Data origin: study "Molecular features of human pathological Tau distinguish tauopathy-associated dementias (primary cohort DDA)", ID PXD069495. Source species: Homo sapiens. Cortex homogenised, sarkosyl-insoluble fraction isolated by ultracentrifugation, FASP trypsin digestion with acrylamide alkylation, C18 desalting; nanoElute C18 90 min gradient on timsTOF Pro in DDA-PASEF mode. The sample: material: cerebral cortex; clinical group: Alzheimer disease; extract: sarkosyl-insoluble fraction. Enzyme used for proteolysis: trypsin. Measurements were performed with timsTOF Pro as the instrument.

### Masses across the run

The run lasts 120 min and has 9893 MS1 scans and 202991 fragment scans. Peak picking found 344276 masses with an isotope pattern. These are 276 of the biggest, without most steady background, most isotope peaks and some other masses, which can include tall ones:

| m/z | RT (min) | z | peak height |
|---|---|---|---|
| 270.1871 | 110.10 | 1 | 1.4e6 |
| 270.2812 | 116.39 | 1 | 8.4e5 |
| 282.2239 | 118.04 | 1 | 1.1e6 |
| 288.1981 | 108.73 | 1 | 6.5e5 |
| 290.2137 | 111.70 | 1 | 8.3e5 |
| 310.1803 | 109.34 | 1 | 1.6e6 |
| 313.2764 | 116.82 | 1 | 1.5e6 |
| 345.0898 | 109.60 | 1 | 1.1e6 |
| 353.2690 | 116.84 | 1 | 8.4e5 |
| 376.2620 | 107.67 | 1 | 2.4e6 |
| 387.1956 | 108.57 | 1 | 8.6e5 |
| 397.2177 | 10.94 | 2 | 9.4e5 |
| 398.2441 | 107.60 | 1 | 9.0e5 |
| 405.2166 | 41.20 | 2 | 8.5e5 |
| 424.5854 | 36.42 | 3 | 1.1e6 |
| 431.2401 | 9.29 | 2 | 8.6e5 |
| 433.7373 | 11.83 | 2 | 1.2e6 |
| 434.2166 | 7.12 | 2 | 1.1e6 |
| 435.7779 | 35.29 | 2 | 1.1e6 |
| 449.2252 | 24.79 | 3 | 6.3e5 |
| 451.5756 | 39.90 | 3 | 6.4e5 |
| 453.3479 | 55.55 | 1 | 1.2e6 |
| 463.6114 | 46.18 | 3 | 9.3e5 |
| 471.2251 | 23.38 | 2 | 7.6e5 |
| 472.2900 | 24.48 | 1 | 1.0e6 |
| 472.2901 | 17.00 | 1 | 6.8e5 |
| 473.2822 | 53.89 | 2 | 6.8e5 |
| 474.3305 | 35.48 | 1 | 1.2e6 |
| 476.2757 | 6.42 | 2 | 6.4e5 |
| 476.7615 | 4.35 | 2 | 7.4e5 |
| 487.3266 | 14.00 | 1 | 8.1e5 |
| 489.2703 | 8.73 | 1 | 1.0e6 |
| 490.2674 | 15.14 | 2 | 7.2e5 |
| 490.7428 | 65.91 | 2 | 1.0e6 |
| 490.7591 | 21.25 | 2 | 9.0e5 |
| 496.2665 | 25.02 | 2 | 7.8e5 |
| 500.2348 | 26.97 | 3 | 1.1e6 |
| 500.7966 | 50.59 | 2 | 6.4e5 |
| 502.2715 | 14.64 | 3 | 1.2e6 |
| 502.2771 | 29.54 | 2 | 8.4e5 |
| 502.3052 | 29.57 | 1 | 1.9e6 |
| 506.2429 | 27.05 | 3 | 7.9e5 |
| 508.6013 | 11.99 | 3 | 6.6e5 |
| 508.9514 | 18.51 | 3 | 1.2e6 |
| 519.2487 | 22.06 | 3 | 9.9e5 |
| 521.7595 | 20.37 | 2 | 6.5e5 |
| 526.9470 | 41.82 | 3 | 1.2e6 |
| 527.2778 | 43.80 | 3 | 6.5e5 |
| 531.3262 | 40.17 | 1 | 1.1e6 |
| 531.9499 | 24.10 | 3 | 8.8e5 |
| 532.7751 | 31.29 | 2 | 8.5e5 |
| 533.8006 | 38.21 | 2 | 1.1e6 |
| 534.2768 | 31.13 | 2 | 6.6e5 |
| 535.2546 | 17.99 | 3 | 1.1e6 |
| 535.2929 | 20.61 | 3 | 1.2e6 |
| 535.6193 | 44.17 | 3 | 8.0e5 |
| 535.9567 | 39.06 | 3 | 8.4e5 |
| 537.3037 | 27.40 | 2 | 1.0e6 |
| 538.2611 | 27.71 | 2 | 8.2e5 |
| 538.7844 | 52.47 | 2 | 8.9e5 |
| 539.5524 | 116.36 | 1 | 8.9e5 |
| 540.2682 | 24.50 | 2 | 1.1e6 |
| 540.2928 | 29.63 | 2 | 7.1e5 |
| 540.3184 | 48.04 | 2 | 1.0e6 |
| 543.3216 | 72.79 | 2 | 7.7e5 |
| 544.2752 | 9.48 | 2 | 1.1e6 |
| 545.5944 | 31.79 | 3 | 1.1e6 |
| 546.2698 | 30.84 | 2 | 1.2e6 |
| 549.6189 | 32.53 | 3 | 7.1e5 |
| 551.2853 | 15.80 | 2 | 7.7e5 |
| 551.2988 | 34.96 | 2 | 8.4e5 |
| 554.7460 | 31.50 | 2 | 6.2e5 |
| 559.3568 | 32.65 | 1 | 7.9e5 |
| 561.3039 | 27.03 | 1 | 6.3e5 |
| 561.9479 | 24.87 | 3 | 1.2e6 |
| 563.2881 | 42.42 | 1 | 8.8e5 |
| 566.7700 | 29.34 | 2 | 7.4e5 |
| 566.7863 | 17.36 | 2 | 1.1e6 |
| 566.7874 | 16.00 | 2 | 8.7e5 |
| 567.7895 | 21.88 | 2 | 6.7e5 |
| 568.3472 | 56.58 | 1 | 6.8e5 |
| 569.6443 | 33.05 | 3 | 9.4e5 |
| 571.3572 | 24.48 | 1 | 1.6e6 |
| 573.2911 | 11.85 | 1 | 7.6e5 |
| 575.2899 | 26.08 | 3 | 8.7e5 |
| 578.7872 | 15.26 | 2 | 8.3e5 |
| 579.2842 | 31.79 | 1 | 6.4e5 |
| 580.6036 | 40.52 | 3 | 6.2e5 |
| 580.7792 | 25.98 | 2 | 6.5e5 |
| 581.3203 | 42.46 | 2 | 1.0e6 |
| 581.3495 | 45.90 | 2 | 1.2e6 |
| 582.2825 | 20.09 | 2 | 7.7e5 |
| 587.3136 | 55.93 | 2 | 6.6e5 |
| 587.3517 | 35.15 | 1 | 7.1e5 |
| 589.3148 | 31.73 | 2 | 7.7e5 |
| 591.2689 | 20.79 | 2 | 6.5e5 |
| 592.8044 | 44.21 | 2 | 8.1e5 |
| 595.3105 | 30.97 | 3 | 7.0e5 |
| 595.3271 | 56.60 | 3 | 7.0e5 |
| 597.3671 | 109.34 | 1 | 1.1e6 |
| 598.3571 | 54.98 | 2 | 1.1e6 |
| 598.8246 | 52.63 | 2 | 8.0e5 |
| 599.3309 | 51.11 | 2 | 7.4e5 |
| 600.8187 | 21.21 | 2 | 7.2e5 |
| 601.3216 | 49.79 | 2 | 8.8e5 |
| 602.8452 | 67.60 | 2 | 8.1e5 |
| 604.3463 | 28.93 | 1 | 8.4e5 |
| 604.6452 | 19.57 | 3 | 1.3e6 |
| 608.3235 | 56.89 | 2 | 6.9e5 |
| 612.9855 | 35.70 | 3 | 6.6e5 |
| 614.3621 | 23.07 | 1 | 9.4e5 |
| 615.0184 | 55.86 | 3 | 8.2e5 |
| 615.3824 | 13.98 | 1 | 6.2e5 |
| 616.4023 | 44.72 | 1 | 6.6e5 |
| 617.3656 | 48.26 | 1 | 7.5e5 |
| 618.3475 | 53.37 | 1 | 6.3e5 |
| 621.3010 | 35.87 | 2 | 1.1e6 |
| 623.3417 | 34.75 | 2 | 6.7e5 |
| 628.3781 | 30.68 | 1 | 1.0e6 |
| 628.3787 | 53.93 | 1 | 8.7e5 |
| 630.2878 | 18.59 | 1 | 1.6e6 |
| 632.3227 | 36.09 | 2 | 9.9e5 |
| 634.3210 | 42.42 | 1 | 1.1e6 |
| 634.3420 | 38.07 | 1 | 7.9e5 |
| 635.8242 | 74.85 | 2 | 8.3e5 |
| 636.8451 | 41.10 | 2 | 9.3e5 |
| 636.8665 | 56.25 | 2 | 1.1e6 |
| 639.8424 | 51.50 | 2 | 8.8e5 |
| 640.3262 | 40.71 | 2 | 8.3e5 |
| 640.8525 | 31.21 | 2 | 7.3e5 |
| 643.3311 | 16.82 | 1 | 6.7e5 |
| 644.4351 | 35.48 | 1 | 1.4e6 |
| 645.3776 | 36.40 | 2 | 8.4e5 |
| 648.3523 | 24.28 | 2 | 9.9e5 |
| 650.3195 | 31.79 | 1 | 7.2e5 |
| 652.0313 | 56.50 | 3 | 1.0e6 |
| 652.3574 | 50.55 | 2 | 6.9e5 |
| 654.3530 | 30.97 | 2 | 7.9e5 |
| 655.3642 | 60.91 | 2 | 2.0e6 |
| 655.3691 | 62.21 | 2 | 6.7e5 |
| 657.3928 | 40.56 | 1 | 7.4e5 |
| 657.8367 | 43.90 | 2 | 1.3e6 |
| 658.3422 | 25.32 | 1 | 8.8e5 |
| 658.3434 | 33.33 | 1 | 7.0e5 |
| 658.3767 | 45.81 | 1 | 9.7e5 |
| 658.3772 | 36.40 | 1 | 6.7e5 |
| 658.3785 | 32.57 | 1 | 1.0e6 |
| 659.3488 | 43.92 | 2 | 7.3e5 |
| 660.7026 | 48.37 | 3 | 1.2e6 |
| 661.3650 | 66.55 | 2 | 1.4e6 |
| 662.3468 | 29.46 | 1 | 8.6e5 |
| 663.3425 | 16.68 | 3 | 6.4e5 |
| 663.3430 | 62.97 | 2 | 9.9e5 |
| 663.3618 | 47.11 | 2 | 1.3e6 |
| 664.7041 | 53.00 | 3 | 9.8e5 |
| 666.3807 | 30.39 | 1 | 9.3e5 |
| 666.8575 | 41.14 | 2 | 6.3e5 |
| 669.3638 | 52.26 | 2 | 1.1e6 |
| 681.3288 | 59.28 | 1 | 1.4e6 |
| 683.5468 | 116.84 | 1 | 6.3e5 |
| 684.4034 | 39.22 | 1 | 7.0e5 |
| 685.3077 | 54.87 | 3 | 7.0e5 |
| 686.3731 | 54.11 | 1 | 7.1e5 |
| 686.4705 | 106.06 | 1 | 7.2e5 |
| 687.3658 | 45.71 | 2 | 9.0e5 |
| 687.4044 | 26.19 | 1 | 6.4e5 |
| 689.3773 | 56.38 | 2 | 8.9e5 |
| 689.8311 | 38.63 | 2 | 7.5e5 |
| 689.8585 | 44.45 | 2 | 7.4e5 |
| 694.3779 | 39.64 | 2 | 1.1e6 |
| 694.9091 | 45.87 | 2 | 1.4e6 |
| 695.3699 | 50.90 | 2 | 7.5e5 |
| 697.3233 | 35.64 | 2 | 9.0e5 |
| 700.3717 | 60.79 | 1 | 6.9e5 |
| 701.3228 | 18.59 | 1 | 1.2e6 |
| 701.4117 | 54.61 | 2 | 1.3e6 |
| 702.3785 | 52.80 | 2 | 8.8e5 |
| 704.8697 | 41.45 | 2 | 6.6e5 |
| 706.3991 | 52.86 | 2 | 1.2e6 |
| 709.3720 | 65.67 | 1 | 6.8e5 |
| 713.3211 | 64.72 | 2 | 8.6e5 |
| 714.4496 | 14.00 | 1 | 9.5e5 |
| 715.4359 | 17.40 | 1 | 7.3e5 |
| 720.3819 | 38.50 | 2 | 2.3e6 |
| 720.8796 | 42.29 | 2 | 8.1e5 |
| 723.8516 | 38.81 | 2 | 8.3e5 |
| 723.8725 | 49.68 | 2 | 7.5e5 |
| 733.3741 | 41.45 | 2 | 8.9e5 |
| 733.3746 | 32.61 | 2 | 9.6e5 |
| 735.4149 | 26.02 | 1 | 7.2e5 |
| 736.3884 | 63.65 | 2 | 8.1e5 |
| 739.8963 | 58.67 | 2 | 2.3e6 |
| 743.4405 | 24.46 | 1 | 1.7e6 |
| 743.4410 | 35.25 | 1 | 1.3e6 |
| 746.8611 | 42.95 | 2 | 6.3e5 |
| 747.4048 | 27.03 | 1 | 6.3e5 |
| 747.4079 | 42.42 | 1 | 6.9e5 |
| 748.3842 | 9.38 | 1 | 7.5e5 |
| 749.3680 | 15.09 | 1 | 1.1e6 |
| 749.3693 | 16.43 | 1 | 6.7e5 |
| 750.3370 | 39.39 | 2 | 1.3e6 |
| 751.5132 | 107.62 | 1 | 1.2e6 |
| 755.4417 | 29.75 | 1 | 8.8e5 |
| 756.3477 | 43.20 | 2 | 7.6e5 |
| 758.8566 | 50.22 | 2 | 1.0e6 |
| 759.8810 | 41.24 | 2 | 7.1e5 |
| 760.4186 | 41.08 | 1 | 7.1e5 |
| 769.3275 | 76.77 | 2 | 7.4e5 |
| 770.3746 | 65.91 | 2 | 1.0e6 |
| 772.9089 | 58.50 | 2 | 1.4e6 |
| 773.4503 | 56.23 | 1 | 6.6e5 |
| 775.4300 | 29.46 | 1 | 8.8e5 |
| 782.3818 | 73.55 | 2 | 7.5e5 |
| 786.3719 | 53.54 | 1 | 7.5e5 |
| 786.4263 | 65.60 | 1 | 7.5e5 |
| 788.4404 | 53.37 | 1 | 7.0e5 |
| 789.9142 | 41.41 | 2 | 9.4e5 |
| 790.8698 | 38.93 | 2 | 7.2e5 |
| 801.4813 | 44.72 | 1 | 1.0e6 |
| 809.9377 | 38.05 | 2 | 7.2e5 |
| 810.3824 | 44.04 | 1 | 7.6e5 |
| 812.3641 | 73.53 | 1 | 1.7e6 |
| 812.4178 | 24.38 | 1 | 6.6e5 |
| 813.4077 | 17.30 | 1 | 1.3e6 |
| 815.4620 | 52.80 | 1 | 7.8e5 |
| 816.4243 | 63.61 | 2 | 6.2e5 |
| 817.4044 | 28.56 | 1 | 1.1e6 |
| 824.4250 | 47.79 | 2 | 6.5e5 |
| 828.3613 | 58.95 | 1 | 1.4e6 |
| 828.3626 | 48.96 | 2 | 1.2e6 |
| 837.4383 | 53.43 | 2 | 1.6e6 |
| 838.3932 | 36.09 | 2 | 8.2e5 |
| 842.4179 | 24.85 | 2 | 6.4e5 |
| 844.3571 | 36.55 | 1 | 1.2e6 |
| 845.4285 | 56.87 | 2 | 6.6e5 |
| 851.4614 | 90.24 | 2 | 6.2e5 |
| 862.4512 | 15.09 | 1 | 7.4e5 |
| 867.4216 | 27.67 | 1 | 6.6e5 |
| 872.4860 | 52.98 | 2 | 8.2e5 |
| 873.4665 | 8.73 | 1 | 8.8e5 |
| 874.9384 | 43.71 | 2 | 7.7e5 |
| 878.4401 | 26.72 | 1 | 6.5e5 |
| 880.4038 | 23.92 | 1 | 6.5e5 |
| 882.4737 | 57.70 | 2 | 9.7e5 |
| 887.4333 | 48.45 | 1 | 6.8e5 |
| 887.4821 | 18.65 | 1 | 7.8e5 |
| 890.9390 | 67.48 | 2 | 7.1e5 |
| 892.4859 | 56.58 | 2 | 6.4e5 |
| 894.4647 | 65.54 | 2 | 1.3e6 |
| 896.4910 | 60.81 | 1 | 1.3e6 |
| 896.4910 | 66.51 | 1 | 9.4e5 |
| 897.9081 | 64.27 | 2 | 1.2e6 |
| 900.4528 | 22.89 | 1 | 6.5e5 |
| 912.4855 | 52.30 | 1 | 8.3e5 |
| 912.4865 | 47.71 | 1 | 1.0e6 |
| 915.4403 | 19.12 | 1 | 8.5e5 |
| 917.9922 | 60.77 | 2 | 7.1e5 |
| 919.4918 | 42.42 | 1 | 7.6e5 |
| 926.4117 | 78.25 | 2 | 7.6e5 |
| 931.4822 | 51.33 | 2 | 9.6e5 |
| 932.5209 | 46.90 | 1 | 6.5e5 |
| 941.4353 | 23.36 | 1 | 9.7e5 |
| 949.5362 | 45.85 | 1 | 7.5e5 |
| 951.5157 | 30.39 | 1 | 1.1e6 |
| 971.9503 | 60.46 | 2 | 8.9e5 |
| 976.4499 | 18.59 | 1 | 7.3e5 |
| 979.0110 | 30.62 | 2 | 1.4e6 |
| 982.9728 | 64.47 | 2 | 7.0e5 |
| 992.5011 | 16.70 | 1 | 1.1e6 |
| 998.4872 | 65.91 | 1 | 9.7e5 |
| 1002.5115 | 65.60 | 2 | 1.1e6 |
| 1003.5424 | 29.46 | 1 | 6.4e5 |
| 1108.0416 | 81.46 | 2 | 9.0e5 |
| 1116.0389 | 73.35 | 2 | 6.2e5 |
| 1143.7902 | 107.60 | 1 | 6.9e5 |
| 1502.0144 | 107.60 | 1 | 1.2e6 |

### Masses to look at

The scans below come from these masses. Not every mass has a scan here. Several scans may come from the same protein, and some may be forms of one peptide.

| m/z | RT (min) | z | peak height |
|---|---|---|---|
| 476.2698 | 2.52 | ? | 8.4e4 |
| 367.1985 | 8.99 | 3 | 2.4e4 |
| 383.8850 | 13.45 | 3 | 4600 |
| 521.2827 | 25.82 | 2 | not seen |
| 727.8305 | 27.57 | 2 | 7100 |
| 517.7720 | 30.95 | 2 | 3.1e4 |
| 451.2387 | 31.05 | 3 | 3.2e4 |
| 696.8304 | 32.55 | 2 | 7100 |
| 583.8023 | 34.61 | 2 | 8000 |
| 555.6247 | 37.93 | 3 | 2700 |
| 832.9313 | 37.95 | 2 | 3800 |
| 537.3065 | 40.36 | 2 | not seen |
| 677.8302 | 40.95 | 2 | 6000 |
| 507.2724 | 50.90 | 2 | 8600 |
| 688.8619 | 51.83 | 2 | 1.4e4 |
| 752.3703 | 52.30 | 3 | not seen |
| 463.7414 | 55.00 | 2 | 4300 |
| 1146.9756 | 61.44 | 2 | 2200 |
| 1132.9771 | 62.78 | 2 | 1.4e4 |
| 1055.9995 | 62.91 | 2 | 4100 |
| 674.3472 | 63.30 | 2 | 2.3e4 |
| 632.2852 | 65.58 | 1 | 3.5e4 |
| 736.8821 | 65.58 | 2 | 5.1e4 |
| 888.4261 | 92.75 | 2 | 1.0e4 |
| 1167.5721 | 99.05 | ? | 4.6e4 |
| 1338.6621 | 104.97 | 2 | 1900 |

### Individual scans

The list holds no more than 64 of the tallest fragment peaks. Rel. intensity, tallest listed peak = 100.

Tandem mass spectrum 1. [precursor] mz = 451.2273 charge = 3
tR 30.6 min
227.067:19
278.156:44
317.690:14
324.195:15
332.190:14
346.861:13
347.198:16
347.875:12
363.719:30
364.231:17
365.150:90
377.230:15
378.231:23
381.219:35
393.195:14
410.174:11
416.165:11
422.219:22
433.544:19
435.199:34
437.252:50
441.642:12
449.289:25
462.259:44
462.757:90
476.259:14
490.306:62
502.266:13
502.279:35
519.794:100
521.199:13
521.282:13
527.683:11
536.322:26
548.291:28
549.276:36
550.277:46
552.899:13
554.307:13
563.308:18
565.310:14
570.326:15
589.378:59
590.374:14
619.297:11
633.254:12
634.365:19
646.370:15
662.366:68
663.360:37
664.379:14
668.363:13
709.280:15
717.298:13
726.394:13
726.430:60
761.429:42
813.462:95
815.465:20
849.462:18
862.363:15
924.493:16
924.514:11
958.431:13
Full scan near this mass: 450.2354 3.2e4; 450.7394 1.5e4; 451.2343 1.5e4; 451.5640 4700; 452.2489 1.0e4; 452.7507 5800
Identified fragments: {"227.067": "b2", "278.156": "y2", "363.719": "y6++", "437.252": "internal-SHVL", "449.289": "internal-HVLV", "462.259": "y8-H2O++", "462.757": "y8-NH3++", "490.306": "y4", "519.794": "y9++", "521.199": "b5-H2O", "549.276": "internal-PQSHV", "554.307": "y10-H2O++", "563.308": "y10++", "589.378": "y5", "662.366": "internal-PQSHVL", "726.430": "y6", "813.462": "y7", "862.363": "b8", "924.493": "y8-NH3", "958.431": "b9-NH3"}
Shortlist:
1. ED[Dehydrated]SPQSHVLVMK (confidence 0.40)
2. E[Dehydrated]DSPQSHVLVMK (confidence 0.30)
3. EDS[Dehydrated]PQSHVLVMK (confidence 0.15)
The peaks do not settle the modification site.

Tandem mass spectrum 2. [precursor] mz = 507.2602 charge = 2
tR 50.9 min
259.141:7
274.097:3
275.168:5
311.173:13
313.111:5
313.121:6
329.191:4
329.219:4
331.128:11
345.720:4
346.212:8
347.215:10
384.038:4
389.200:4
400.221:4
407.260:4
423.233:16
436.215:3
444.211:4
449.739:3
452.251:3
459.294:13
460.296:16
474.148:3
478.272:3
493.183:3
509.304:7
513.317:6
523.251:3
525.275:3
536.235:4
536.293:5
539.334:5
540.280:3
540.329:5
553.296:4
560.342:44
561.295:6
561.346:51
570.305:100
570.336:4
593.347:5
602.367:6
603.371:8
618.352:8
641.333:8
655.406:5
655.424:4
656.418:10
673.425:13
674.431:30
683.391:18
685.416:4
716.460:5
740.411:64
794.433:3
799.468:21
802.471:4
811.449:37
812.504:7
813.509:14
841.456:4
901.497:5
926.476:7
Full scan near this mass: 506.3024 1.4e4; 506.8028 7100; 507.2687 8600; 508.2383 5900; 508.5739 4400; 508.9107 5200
Identified fragments: {"259.141": "y2-NH3", "331.128": "b4", "423.233": "y3", "444.211": "b5", "570.305": "y4", "683.391": "y5", "740.411": "y6", "811.449": "y7", "926.476": "y8"}
Shortlist:
1. SDAGIFFTR (confidence 0.99)

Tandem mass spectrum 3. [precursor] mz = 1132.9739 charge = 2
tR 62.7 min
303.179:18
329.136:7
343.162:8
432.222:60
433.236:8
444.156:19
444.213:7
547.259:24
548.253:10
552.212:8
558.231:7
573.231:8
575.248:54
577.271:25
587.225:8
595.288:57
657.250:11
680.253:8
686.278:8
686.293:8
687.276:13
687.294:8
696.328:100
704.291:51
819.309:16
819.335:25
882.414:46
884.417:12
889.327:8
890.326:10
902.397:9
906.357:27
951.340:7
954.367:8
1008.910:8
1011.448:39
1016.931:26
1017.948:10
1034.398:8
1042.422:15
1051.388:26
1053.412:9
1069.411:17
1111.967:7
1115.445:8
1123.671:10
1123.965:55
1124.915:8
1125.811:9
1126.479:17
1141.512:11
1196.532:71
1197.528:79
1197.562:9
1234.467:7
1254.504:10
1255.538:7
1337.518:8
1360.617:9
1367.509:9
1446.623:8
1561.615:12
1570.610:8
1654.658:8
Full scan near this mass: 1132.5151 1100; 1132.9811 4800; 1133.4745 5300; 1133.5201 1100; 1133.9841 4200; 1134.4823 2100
Identified fragments: {"303.179": "y2", "343.162": "internal-NDL", "432.222": "y3", "444.156": "b4-H2O", "558.231": "b5-NH3", "575.248": "b5", "577.271": "y4-H2O", "595.288": "y4", "686.278": "b6-H2O", "687.276": "b6-NH3", "696.328": "y5", "704.291": "b6", "819.309": "b7", "882.414": "y6", "889.327": "b8-NH3", "902.397": "y14++", "906.357": "b8", "1011.448": "y7", "1016.931": "y16++", "1051.388": "b9-H2O", "1069.411": "b9", "1123.965": "precursor-H2O++", "1196.532": "y9", "1197.528": "y9 M+1", "1254.504": "b11", "1446.623": "y11"}
Shortlist:
1. TMNDLEDSYGQEWTYEQR (confidence 0.99)

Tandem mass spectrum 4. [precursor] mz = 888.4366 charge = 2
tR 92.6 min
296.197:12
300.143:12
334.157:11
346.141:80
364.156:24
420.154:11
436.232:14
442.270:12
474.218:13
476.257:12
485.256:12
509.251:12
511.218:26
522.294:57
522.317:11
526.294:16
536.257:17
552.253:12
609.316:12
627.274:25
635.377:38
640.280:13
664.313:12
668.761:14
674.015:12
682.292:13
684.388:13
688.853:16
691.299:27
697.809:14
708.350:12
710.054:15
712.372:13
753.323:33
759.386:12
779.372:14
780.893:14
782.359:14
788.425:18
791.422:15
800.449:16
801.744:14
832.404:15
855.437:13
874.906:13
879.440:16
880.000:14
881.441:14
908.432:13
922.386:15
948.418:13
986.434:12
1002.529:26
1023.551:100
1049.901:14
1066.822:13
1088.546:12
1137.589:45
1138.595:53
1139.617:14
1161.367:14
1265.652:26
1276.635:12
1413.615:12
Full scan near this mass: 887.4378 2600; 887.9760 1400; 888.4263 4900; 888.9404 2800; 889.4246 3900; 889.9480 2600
Identified fragments: {"346.141": "b3-H2O", "364.156": "b3", "511.218": "b4", "522.294": "y4", "635.377": "y5", "753.323": "b6", "879.440": "precursor-H2O++", "1023.551": "y8", "1137.589": "y9", "1138.595": "y9 M+1", "1265.652": "y10"}
Shortlist:
1. DTFFQNPQYIFEVK (confidence 0.90)

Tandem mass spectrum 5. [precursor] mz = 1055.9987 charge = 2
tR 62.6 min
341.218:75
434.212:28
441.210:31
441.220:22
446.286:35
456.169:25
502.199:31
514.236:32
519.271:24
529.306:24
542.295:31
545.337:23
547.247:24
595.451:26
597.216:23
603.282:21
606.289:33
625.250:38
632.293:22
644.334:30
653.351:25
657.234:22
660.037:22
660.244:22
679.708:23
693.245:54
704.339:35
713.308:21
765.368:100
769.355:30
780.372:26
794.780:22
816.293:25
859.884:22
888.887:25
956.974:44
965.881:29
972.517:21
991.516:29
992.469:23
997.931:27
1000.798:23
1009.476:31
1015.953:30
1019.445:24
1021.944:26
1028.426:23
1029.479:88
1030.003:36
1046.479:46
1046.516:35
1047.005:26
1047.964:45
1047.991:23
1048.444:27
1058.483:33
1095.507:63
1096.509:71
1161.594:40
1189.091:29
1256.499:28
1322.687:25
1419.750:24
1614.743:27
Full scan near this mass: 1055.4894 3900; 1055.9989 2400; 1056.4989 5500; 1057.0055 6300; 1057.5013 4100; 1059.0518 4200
Identified fragments: none
Shortlist: unknown

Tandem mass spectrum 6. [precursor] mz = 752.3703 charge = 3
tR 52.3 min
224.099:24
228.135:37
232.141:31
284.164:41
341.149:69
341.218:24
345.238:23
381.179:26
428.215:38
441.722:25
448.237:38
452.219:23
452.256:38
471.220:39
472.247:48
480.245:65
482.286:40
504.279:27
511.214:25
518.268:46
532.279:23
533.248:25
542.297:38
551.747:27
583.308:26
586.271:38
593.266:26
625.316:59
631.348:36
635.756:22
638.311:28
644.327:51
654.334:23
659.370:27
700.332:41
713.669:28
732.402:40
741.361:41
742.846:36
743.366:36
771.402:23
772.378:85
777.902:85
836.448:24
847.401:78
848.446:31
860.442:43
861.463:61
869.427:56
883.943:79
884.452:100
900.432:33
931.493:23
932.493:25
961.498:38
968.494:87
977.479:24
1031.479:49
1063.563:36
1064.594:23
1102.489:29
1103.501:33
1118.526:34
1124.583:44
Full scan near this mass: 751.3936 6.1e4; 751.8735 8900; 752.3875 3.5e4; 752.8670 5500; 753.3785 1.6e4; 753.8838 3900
Identified fragments: {"228.135": "b2", "232.141": "y2", "381.179": "internal-PDPA", "480.245": "internal-PDPAV", "482.286": "y4", "586.271": "b5", "644.327": "y12++", "654.334": "y6", "741.361": "y7", "777.902": "y15++", "869.427": "y8", "883.943": "y17++", "884.452": "y17++ M+1", "968.494": "y9", "1124.583": "y11"}
Shortlist:
1. VQSC[Propionamide]PDPAVYGVVQSGDHIGR (confidence 0.99)

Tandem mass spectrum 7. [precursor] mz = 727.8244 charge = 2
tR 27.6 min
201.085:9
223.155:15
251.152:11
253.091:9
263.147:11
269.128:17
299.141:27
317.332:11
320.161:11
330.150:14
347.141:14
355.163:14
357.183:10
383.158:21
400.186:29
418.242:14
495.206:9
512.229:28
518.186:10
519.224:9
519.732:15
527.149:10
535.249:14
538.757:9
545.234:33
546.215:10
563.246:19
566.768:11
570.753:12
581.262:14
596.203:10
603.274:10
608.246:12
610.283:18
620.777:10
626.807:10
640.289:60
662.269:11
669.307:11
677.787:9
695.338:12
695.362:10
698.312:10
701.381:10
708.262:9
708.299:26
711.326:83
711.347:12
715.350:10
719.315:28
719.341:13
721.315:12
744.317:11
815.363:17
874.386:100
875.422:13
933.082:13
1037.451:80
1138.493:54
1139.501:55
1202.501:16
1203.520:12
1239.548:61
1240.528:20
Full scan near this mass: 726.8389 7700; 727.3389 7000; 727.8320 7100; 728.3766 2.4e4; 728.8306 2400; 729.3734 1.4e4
Identified fragments: {"400.186": "b4-H2O", "495.206": "y3-NH3", "512.229": "y3", "519.224": "y7++", "563.246": "b5-H2O", "581.262": "b5", "640.289": "y4", "711.326": "y5", "719.315": "precursor-NH3++", "744.317": "b6", "815.363": "b7", "874.386": "y6", "1037.451": "y7", "1138.493": "y8", "1139.501": "y8 M+1", "1239.548": "y9"}
Shortlist:
1. SQTTYYAQC[Propionamide]YR (confidence 0.99)

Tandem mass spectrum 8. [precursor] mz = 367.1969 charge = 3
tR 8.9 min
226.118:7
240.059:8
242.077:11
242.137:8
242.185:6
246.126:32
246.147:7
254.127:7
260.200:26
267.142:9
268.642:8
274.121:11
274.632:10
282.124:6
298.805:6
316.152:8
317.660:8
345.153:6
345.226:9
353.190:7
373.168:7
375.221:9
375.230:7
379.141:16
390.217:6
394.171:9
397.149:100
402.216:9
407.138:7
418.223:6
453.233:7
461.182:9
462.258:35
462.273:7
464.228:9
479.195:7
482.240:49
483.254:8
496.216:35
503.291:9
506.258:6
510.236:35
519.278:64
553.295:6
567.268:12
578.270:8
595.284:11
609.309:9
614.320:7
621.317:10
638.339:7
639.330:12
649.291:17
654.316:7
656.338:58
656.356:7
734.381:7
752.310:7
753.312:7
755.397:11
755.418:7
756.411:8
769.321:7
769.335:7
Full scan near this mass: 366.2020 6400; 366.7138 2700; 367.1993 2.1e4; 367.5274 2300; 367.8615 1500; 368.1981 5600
Identified fragments: {"242.185": "y2-H2O", "260.200": "y2", "316.152": "internal-SDL", "345.153": "b3", "375.221": "y3", "397.149": "internal-HGSD", "462.258": "y4", "506.258": "y9-NH3++", "519.278": "y5", "656.338": "y6", "755.397": "y7"}
Shortlist:
1. AC[Propionamide]VVHGSDLK (confidence 0.90)

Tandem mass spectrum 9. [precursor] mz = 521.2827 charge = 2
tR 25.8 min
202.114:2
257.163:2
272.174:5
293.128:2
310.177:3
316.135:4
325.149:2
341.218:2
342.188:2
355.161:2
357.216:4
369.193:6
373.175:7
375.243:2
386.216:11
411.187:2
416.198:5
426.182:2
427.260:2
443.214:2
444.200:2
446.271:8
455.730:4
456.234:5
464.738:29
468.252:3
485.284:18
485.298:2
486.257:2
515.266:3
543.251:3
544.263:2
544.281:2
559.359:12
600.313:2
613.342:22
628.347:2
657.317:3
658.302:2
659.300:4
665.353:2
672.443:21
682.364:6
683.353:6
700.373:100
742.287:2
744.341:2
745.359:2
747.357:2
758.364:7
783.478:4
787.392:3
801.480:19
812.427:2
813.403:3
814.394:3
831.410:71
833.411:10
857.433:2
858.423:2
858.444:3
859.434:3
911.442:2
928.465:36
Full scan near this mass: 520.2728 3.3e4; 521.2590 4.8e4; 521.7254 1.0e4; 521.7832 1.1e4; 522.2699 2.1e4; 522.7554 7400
Identified fragments: {"272.174": "y2", "316.135": "internal-PMS", "342.188": "b3", "369.193": "y3-NH3", "386.216": "y3", "455.730": "y8-H2O++", "464.738": "y8++", "468.252": "y4-NH3", "485.284": "y4", "613.342": "y5", "682.364": "y6-H2O", "683.353": "y6-NH3", "700.373": "y6", "813.403": "y7-H2O", "814.394": "y7-NH3", "831.410": "y7", "911.442": "y8-NH3", "928.465": "y8"}
Shortlist:
1. IPMSQVNPR (confidence 0.99)

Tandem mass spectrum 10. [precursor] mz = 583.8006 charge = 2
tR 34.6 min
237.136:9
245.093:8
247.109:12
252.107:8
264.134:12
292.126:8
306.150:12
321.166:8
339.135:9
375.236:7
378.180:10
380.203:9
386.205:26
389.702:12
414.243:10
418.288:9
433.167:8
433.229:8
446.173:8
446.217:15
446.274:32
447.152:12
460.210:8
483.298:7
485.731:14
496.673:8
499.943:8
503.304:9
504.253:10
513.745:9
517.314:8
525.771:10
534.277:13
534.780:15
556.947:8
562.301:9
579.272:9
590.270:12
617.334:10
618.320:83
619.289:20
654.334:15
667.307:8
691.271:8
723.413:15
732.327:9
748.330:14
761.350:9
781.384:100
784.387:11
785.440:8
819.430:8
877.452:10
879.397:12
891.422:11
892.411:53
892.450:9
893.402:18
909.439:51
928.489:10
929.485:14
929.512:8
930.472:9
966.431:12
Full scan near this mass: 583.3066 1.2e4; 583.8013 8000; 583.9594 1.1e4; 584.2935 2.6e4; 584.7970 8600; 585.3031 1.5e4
Identified fragments: {"375.236": "y3", "386.205": "b4", "446.217": "y8-H2O++", "446.274": "y4", "618.320": "y6", "781.384": "y7", "879.397": "b9", "891.422": "y8-H2O", "892.411": "y8-NH3", "909.439": "y8"}
Shortlist:
1. SGIQYGDASLR (confidence 0.99)

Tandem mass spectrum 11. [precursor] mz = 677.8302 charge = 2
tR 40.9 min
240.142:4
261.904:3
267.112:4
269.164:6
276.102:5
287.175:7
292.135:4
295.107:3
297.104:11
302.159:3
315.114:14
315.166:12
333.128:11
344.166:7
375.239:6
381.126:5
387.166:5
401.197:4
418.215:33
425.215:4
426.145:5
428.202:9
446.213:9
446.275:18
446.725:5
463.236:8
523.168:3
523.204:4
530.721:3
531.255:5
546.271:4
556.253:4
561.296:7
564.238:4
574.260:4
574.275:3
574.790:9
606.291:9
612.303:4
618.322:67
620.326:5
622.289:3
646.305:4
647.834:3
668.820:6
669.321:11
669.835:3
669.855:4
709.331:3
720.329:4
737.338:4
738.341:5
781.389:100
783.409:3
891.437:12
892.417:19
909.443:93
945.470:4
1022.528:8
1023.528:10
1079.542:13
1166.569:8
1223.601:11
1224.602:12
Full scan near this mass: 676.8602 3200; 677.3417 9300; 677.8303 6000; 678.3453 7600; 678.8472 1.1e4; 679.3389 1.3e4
Against scan 10, this peptide measures about 188.06 Da heavier. Recurring here: that scan's y3, y4, y6, y7 and y8. Shifted by that mass: that scan's b4 to 574.260 (b6 here).
Identified fragments: {"276.102": "b3", "315.114": "b4-H2O", "315.166": "internal-GSGI", "333.128": "b4", "375.239": "y3", "418.215": "a5", "428.202": "b5-H2O", "446.213": "b5", "446.275": "y4", "546.271": "a6", "556.253": "b6-H2O", "561.296": "y5", "574.260": "b6", "574.790": "y11-H2O++", "612.303": "y12++", "618.322": "y6", "668.820": "precursor-H2O++", "669.321": "precursor-NH3++", "709.331": "a7", "737.338": "b7", "781.389": "y7", "891.437": "y8-H2O", "892.417": "y8-NH3", "909.443": "y8", "1022.528": "y9", "1023.528": "y9 M+1", "1079.542": "y10", "1166.569": "y11", "1223.601": "y12", "1224.602": "y12 M+1"}
Shortlist:
1. MGSGIQYGDASLR (confidence 0.99)

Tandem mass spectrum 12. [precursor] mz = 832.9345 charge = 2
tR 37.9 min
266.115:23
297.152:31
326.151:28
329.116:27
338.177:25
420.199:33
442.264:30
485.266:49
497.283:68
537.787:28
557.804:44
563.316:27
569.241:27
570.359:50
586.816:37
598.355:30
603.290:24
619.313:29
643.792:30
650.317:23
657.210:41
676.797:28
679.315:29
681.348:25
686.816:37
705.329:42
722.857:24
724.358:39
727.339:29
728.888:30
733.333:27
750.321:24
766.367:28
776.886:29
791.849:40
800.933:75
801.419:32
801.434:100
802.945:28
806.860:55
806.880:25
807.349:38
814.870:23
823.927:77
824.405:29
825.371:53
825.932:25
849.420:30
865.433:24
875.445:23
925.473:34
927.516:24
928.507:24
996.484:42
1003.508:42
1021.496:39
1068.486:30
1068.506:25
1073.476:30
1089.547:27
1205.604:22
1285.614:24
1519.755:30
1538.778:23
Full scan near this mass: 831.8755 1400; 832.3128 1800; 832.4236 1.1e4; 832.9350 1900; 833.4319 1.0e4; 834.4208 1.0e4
Identified fragments: {"297.152": "b3-H2O", "485.266": "b5", "570.359": "a6", "598.355": "b6", "619.313": "y13++", "679.315": "y7", "724.358": "y15-H2O++", "823.927": "precursor-H2O++", "824.405": "precursor-NH3++", "849.420": "y9", "996.484": "y10", "1519.755": "y16-NH3"}
Shortlist:
1. KADIGIAM[Oxidation]GISGSDVSK (confidence 0.90)

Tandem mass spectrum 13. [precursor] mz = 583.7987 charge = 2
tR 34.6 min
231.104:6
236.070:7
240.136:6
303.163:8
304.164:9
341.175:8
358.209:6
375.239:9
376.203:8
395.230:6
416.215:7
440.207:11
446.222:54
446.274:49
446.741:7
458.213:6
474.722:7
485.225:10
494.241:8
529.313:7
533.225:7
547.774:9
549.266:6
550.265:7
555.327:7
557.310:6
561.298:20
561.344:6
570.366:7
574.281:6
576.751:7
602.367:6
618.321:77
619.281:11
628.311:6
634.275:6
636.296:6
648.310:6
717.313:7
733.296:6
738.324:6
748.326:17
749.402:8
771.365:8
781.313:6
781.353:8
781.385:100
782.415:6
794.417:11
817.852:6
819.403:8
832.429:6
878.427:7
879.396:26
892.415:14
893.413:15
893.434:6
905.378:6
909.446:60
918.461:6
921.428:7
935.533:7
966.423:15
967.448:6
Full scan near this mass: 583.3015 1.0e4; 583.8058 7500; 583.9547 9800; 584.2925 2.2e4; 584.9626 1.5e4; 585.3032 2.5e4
Same precursor as scan 10 and at about the same time. Shared peaks include that scan's b9, y3, y4, y6, y7 and y8.
Identified fragments: {"240.136": "b3-H2O", "358.209": "y3-NH3", "375.239": "y3", "446.222": "y8-H2O++", "446.274": "y4", "549.266": "b5", "561.298": "y5", "618.321": "y6", "781.385": "y7", "879.396": "b9", "892.415": "y8-NH3", "893.413": "y8-NH3 M+1", "909.446": "y8"}
Shortlist:
1. SGIQYGDASLR (confidence 0.99)

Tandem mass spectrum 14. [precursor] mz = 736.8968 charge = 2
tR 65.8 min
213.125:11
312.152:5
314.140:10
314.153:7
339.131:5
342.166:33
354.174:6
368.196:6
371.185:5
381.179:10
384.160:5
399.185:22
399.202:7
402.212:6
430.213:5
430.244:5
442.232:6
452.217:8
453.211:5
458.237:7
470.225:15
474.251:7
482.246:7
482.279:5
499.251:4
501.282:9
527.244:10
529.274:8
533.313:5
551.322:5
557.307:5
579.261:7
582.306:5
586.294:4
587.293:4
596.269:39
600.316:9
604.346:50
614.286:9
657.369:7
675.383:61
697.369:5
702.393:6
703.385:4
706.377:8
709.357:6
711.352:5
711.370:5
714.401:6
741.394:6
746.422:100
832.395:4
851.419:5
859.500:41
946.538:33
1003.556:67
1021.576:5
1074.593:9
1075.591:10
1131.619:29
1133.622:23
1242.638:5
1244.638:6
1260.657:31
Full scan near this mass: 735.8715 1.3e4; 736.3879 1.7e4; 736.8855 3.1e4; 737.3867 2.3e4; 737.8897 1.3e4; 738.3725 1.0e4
Identified fragments: {"342.166": "y3", "381.179": "y4-H2O", "399.185": "y4", "452.217": "y5-H2O", "470.225": "y5", "533.313": "b5-H2O", "551.322": "b5", "557.307": "b12-H2O++", "604.346": "b6-H2O", "851.419": "y9", "1003.556": "b10", "1074.593": "b11", "1075.591": "b11 M+1", "1131.619": "b12"}
Shortlist:
1. EPPVKANGLPAGPEP (confidence 0.50)

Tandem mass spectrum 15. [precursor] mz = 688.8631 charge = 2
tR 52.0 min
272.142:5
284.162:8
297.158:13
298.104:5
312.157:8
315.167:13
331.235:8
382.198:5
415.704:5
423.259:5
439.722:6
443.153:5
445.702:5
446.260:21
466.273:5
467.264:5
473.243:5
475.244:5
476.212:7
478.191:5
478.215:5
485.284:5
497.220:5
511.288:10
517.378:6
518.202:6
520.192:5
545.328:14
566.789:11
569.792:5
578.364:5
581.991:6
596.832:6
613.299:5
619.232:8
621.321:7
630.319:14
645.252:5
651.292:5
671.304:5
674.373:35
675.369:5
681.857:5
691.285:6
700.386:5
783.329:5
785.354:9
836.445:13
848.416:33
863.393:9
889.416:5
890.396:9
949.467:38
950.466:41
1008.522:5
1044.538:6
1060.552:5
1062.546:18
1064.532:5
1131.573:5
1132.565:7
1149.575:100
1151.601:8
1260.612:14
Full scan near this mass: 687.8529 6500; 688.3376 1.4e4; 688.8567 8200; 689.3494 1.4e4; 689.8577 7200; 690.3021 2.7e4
Identified fragments: {"297.158": "b3-H2O", "315.167": "b3", "331.235": "y3", "415.704": "y7-H2O++", "446.260": "y4", "475.244": "y8++", "511.288": "b5-H2O", "545.328": "y5", "566.789": "y10-NH3++", "630.319": "y11-H2O++", "674.373": "y6", "848.416": "y7", "949.467": "y8", "950.466": "y8 M+1", "1044.538": "y9-H2O", "1062.546": "y9", "1131.573": "y10-H2O", "1132.565": "y10-NH3", "1149.575": "y10", "1260.612": "y11-NH3"}
Shortlist:
1. VQSLTC[Propionamide]EVDALK (confidence 0.99)

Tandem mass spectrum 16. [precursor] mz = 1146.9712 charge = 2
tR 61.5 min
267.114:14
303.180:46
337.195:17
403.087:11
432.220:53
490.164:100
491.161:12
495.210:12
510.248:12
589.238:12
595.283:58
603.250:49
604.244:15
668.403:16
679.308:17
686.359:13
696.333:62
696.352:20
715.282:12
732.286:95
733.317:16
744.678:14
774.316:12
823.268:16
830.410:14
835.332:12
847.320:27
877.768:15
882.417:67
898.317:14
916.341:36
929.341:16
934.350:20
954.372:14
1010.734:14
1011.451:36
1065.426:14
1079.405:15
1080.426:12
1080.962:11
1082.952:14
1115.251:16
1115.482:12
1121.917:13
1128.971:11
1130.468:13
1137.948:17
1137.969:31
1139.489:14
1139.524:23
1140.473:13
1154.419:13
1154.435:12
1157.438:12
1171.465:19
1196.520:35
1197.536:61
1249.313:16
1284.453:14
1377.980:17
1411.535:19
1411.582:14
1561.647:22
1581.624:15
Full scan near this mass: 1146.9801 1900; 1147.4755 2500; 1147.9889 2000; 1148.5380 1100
Against scan 3, this peptide measures about 27.99 Da heavier. Recurring here: scan 3's y2, y3, y4, y5, y6, y7 and y9. Shifted by that mass: that scan's b5 to 603.250, b6 to 732.286, b7 to 847.320, b8 to 934.350.
Identified fragments: {"303.180": "y2", "432.220": "y3", "490.164": "b4", "595.283": "y4", "603.250": "b5", "679.308": "y5-NH3", "696.333": "y5", "732.286": "b6", "847.320": "b7", "882.417": "y6", "916.341": "b8-H2O", "934.350": "b8", "1011.451": "y7", "1079.405": "b9-H2O", "1137.969": "precursor-H2O++", "1139.524": "y8", "1154.435": "b10", "1196.520": "y9", "1411.535": "b12", "1561.647": "y12"}
Shortlist:
1. [Formyl]-TMNDLEDSYGQEWTYEQR (confidence 0.90)

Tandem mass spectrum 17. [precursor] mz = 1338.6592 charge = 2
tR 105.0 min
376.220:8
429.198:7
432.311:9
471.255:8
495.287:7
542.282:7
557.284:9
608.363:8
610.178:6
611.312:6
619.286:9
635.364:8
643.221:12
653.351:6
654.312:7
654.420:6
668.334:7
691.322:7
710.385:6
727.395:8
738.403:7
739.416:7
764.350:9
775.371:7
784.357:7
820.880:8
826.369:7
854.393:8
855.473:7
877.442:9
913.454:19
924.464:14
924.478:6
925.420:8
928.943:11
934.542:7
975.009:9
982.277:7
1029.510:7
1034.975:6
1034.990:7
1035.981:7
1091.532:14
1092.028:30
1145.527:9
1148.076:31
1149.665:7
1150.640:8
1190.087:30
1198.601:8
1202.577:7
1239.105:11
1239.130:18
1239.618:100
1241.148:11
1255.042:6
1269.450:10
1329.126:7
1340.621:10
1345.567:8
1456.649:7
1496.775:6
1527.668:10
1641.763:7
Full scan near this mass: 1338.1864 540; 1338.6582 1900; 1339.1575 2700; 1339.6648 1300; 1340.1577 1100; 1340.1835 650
Identified fragments: {"376.220": "b3", "495.287": "y4", "608.363": "y5", "654.312": "b5", "854.393": "b7", "925.420": "b8", "1456.649": "b13", "1527.668": "b14"}
Shortlist:
1. VLYDYEAADSSELALLADELITVY (confidence 0.90)

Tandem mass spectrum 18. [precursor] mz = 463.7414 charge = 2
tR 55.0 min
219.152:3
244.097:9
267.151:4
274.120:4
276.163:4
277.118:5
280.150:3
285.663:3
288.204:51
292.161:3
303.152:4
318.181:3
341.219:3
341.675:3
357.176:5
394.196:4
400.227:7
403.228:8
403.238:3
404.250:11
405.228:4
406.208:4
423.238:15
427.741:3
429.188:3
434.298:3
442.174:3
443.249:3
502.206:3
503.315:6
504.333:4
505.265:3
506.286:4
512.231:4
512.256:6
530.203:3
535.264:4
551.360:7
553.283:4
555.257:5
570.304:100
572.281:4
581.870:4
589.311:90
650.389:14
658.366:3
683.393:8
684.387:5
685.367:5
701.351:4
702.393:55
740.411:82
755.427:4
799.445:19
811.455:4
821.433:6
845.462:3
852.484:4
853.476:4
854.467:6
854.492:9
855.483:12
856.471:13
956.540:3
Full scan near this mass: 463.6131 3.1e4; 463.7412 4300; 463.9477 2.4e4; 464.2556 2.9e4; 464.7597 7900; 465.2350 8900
Compared with scan 2, this peptide measures about 87.04 Da lighter. Recurring here: that scan's y3, y4, y5, y6 and y7. Shifted by that mass: scan 2's b4 to 244.097 (b3 here), b5 to 357.176 (b4 here).
Identified fragments: {"244.097": "b3", "276.163": "y2", "318.181": "internal-GIF", "357.176": "b4", "405.228": "y3-H2O", "406.208": "y3-NH3", "423.238": "y3", "553.283": "y4-NH3", "570.304": "y4", "683.393": "y5", "740.411": "y6", "811.455": "y7"}
Shortlist:
1. DAGIFFTR (confidence 0.99)

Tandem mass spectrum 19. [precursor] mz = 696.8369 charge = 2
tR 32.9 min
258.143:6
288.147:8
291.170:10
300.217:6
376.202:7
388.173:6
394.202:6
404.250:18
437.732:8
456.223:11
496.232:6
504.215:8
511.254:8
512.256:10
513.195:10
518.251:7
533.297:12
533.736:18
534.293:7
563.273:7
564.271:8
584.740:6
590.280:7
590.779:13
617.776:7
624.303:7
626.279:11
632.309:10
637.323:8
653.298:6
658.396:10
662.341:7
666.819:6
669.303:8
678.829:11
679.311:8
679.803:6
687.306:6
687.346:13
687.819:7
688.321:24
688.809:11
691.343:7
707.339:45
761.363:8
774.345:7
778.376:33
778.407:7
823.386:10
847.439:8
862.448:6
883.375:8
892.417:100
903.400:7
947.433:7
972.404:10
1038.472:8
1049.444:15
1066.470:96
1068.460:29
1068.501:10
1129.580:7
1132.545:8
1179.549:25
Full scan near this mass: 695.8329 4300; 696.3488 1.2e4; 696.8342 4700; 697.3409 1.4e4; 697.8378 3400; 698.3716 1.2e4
Identified fragments: {"258.143": "internal-LSG", "291.170": "y3", "404.250": "y4", "504.215": "internal-C[Propionamide]ELS", "533.297": "y5", "533.736": "y9++", "590.280": "y10++", "669.303": "b7-NH3", "688.321": "precursor-NH3++", "707.339": "y6", "778.376": "y7", "892.417": "y8", "1049.444": "y9-NH3", "1066.470": "y9", "1179.549": "y10"}
Shortlist:
1. AAALC[Propionamide]NAC[Propionamide]ELSGK (confidence 0.99)
Probable second peptide in the scan: IVLGQEQDSYGGK, charge 2, m/z 697.36; its peaks: y5 511.254, y6 626.279, y8 883.375, y10 1068.460

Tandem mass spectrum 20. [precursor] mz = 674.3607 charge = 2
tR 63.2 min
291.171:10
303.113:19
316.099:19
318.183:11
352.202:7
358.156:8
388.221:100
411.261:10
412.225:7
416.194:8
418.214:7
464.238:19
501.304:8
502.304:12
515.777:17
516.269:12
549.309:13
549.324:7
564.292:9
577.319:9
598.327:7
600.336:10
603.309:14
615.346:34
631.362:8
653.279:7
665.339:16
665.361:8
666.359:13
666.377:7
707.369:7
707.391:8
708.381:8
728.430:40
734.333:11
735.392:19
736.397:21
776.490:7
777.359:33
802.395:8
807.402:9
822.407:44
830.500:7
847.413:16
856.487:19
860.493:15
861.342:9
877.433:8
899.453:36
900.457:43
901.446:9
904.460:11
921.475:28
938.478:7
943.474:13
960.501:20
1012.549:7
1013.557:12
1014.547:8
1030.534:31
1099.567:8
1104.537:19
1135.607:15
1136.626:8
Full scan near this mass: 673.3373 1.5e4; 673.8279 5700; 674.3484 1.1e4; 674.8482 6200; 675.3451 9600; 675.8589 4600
Identified fragments: {"291.171": "y3", "318.183": "b3", "388.221": "y4", "416.194": "internal-C[Propionamide]QL", "501.304": "y5", "515.777": "y9++", "598.327": "y6-NH3", "615.346": "y6", "665.361": "precursor-H2O++", "728.430": "y7", "847.413": "b7", "856.487": "y8", "943.474": "b8-NH3", "960.501": "b8", "1030.534": "y9"}
Shortlist:
1. LGFC[Propionamide]QLNLPSGK (confidence 0.99)

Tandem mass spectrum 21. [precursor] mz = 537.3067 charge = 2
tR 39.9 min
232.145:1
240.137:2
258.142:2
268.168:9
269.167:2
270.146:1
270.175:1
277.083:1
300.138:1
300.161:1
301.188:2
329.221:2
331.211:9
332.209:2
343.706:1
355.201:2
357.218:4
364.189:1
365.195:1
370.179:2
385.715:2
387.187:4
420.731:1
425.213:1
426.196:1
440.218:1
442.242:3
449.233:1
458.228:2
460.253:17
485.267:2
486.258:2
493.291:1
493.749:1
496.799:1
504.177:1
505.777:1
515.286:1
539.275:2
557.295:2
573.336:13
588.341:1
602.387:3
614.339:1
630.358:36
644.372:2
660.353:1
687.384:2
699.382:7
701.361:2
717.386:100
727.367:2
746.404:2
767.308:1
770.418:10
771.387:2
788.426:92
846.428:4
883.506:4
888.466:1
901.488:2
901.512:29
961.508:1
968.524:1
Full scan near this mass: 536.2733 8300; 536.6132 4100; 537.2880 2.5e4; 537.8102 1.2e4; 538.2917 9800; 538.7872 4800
Identified fragments: {"232.145": "y2", "268.168": "b3-H2O", "329.221": "a4", "331.211": "y3", "357.218": "b4", "385.715": "y8-H2O++", "387.187": "internal-SGLE", "442.242": "y4-H2O", "460.253": "y4", "573.336": "y5", "630.358": "y6", "699.382": "y7-H2O", "717.386": "y7", "770.418": "y8-H2O", "771.387": "y8-NH3", "788.426": "y8", "883.506": "y9-H2O", "901.512": "y9"}
Shortlist:
1. ATLASGLEVGR (confidence 0.99)

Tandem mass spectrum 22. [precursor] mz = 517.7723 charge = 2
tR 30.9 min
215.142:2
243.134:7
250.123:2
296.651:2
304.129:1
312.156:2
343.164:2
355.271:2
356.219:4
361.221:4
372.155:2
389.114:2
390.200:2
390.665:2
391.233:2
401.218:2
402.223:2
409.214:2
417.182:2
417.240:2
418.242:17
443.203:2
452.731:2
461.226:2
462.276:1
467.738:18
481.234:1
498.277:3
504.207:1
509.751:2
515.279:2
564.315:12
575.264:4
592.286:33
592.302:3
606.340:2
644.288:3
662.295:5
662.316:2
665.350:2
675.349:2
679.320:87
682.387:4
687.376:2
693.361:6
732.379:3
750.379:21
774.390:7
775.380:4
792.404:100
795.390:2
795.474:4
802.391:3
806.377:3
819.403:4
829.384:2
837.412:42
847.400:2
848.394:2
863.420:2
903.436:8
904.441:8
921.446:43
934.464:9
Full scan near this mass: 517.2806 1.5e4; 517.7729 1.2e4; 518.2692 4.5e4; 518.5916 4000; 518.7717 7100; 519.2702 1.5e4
Identified fragments: {"215.142": "a2", "243.134": "b2", "296.651": "y5++", "356.219": "b3", "361.221": "y3", "401.218": "y4-NH3", "418.242": "y4", "461.226": "y8++", "575.264": "y5-NH3", "592.286": "y5", "662.295": "y6-NH3", "679.320": "y6", "774.390": "y7-H2O", "775.380": "y7-NH3", "792.404": "y7", "903.436": "y8-H2O", "904.441": "y8-H2O M+1", "921.446": "y8"}
Shortlist:
1. IELSC[Propionamide]GSVR (confidence 0.99)

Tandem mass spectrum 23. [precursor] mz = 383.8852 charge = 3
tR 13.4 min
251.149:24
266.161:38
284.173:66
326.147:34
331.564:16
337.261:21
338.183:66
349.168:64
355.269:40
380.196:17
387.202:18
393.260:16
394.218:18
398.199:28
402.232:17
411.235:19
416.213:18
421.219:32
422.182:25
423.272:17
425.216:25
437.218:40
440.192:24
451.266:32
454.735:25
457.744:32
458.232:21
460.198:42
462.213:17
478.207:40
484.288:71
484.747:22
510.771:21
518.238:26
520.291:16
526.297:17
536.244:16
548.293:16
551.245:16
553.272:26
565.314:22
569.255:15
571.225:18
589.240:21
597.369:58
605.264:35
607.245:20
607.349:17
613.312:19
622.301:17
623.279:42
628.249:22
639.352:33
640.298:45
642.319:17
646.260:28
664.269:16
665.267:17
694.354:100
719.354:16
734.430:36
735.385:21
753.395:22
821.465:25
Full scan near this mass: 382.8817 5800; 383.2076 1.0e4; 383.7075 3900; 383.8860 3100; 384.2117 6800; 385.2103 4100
Identified fragments: {"266.161": "y2-H2O", "284.173": "y2", "326.147": "internal-TSH", "338.183": "internal-SHL", "398.199": "b4-H2O", "402.232": "y7-H2O++", "411.235": "y7++", "416.213": "b4", "425.216": "internal-SHLS", "440.192": "internal-NTSH", "451.266": "internal-HLSI", "484.288": "y4", "536.244": "b5-NH3", "553.272": "b5", "597.369": "y5", "734.430": "y6", "735.385": "b7-H2O", "753.395": "b7", "821.465": "y7"}
Shortlist:
1. INTSHLSIHK (confidence 0.99)

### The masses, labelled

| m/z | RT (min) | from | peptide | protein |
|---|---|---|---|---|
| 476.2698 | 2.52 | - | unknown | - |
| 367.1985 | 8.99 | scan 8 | AC[Propionamide]VVHGSDLK | ATP1A2 (or a close relative) |
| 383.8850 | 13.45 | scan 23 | INTSHLSIHK | CAPN5 |
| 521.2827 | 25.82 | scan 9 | IPMSQVNPR | ATP1A2 |
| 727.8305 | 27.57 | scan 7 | SQTTYYAQC[Propionamide]YR | SH3GLB2 |
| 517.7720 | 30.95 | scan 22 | IELSC[Propionamide]GSVR | ATP1A2 |
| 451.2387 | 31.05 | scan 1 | ED[Dehydrated]SPQSHVLVMK (site uncertain) | ATP1A2 |
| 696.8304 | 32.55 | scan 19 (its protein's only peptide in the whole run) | AAALC[Propionamide]NAC[Propionamide]ELSGK | TRAPPC11 (rests on one peptide) |
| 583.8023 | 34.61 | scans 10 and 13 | SGIQYGDASLR | RAB4B |
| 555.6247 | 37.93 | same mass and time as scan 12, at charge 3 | KADIGIAM[Oxidation]GISGSDVSK | ATP1A2 (or a close relative) |
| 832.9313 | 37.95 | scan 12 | KADIGIAM[Oxidation]GISGSDVSK | ATP1A2 (or a close relative) |
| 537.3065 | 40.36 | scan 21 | ATLASGLEVGR | ATP1A2 |
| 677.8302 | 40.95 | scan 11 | MGSGIQYGDASLR | RAB4B |
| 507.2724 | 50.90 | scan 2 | SDAGIFFTR | SH3GLB2 |
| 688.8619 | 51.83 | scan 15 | VQSLTC[Propionamide]EVDALK | VIM |
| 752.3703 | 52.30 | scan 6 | VQSC[Propionamide]PDPAVYGVVQSGDHIGR | UBE2O |
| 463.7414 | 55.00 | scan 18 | DAGIFFTR | SH3GLB2 |
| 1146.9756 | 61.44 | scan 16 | [Formyl]-TMNDLEDSYGQEWTYEQR | ATP1A2 |
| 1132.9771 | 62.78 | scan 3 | TMNDLEDSYGQEWTYEQR | ATP1A2 |
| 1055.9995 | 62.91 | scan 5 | unknown | - |
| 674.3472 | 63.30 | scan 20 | LGFC[Propionamide]QLNLPSGK | ATP1A2 |
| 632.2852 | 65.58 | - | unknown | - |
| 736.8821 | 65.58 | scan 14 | EPPVKANGLPAGPEP (uncertain) | PLEKHA6, if the peptide is right |
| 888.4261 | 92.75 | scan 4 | DTFFQNPQYIFEVK | CAPN5 |
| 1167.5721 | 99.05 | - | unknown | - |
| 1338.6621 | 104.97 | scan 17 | VLYDYEAADSSELALLADELITVY | SH3GLB2 |

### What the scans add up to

- Scans 1, 3, 8, 9, 12, 16, 20, 21 and 22: 8 peptides of Sodium/potassium-transporting ATPase subunit alpha-2 (ATP1A2, P50993). These scans cover residues 269-279, 458-466, 494-505, 550-561, 647-655, 659-668, 724-740 and 891-908 of its 1020 residues. 2 of the peptides could also come from a close relative.
- Scans 2, 7, 17 and 18: 4 peptides of Endophilin-B2 (SH3GLB2, Q9NR46). These scans cover residues 10-18, 259-269 and 342-365 of its 395 residues.
- Scans 4 and 23: 2 peptides of Calpain-5 (CAPN5, O15484). These scans cover residues 343-352 and 382-395 of its 640 residues.
- Scans 10, 11 and 13: 2 peptides of Ras-related protein Rab-4B (RAB4B, P61018). These scans cover residues 183-195 of its 213 residues.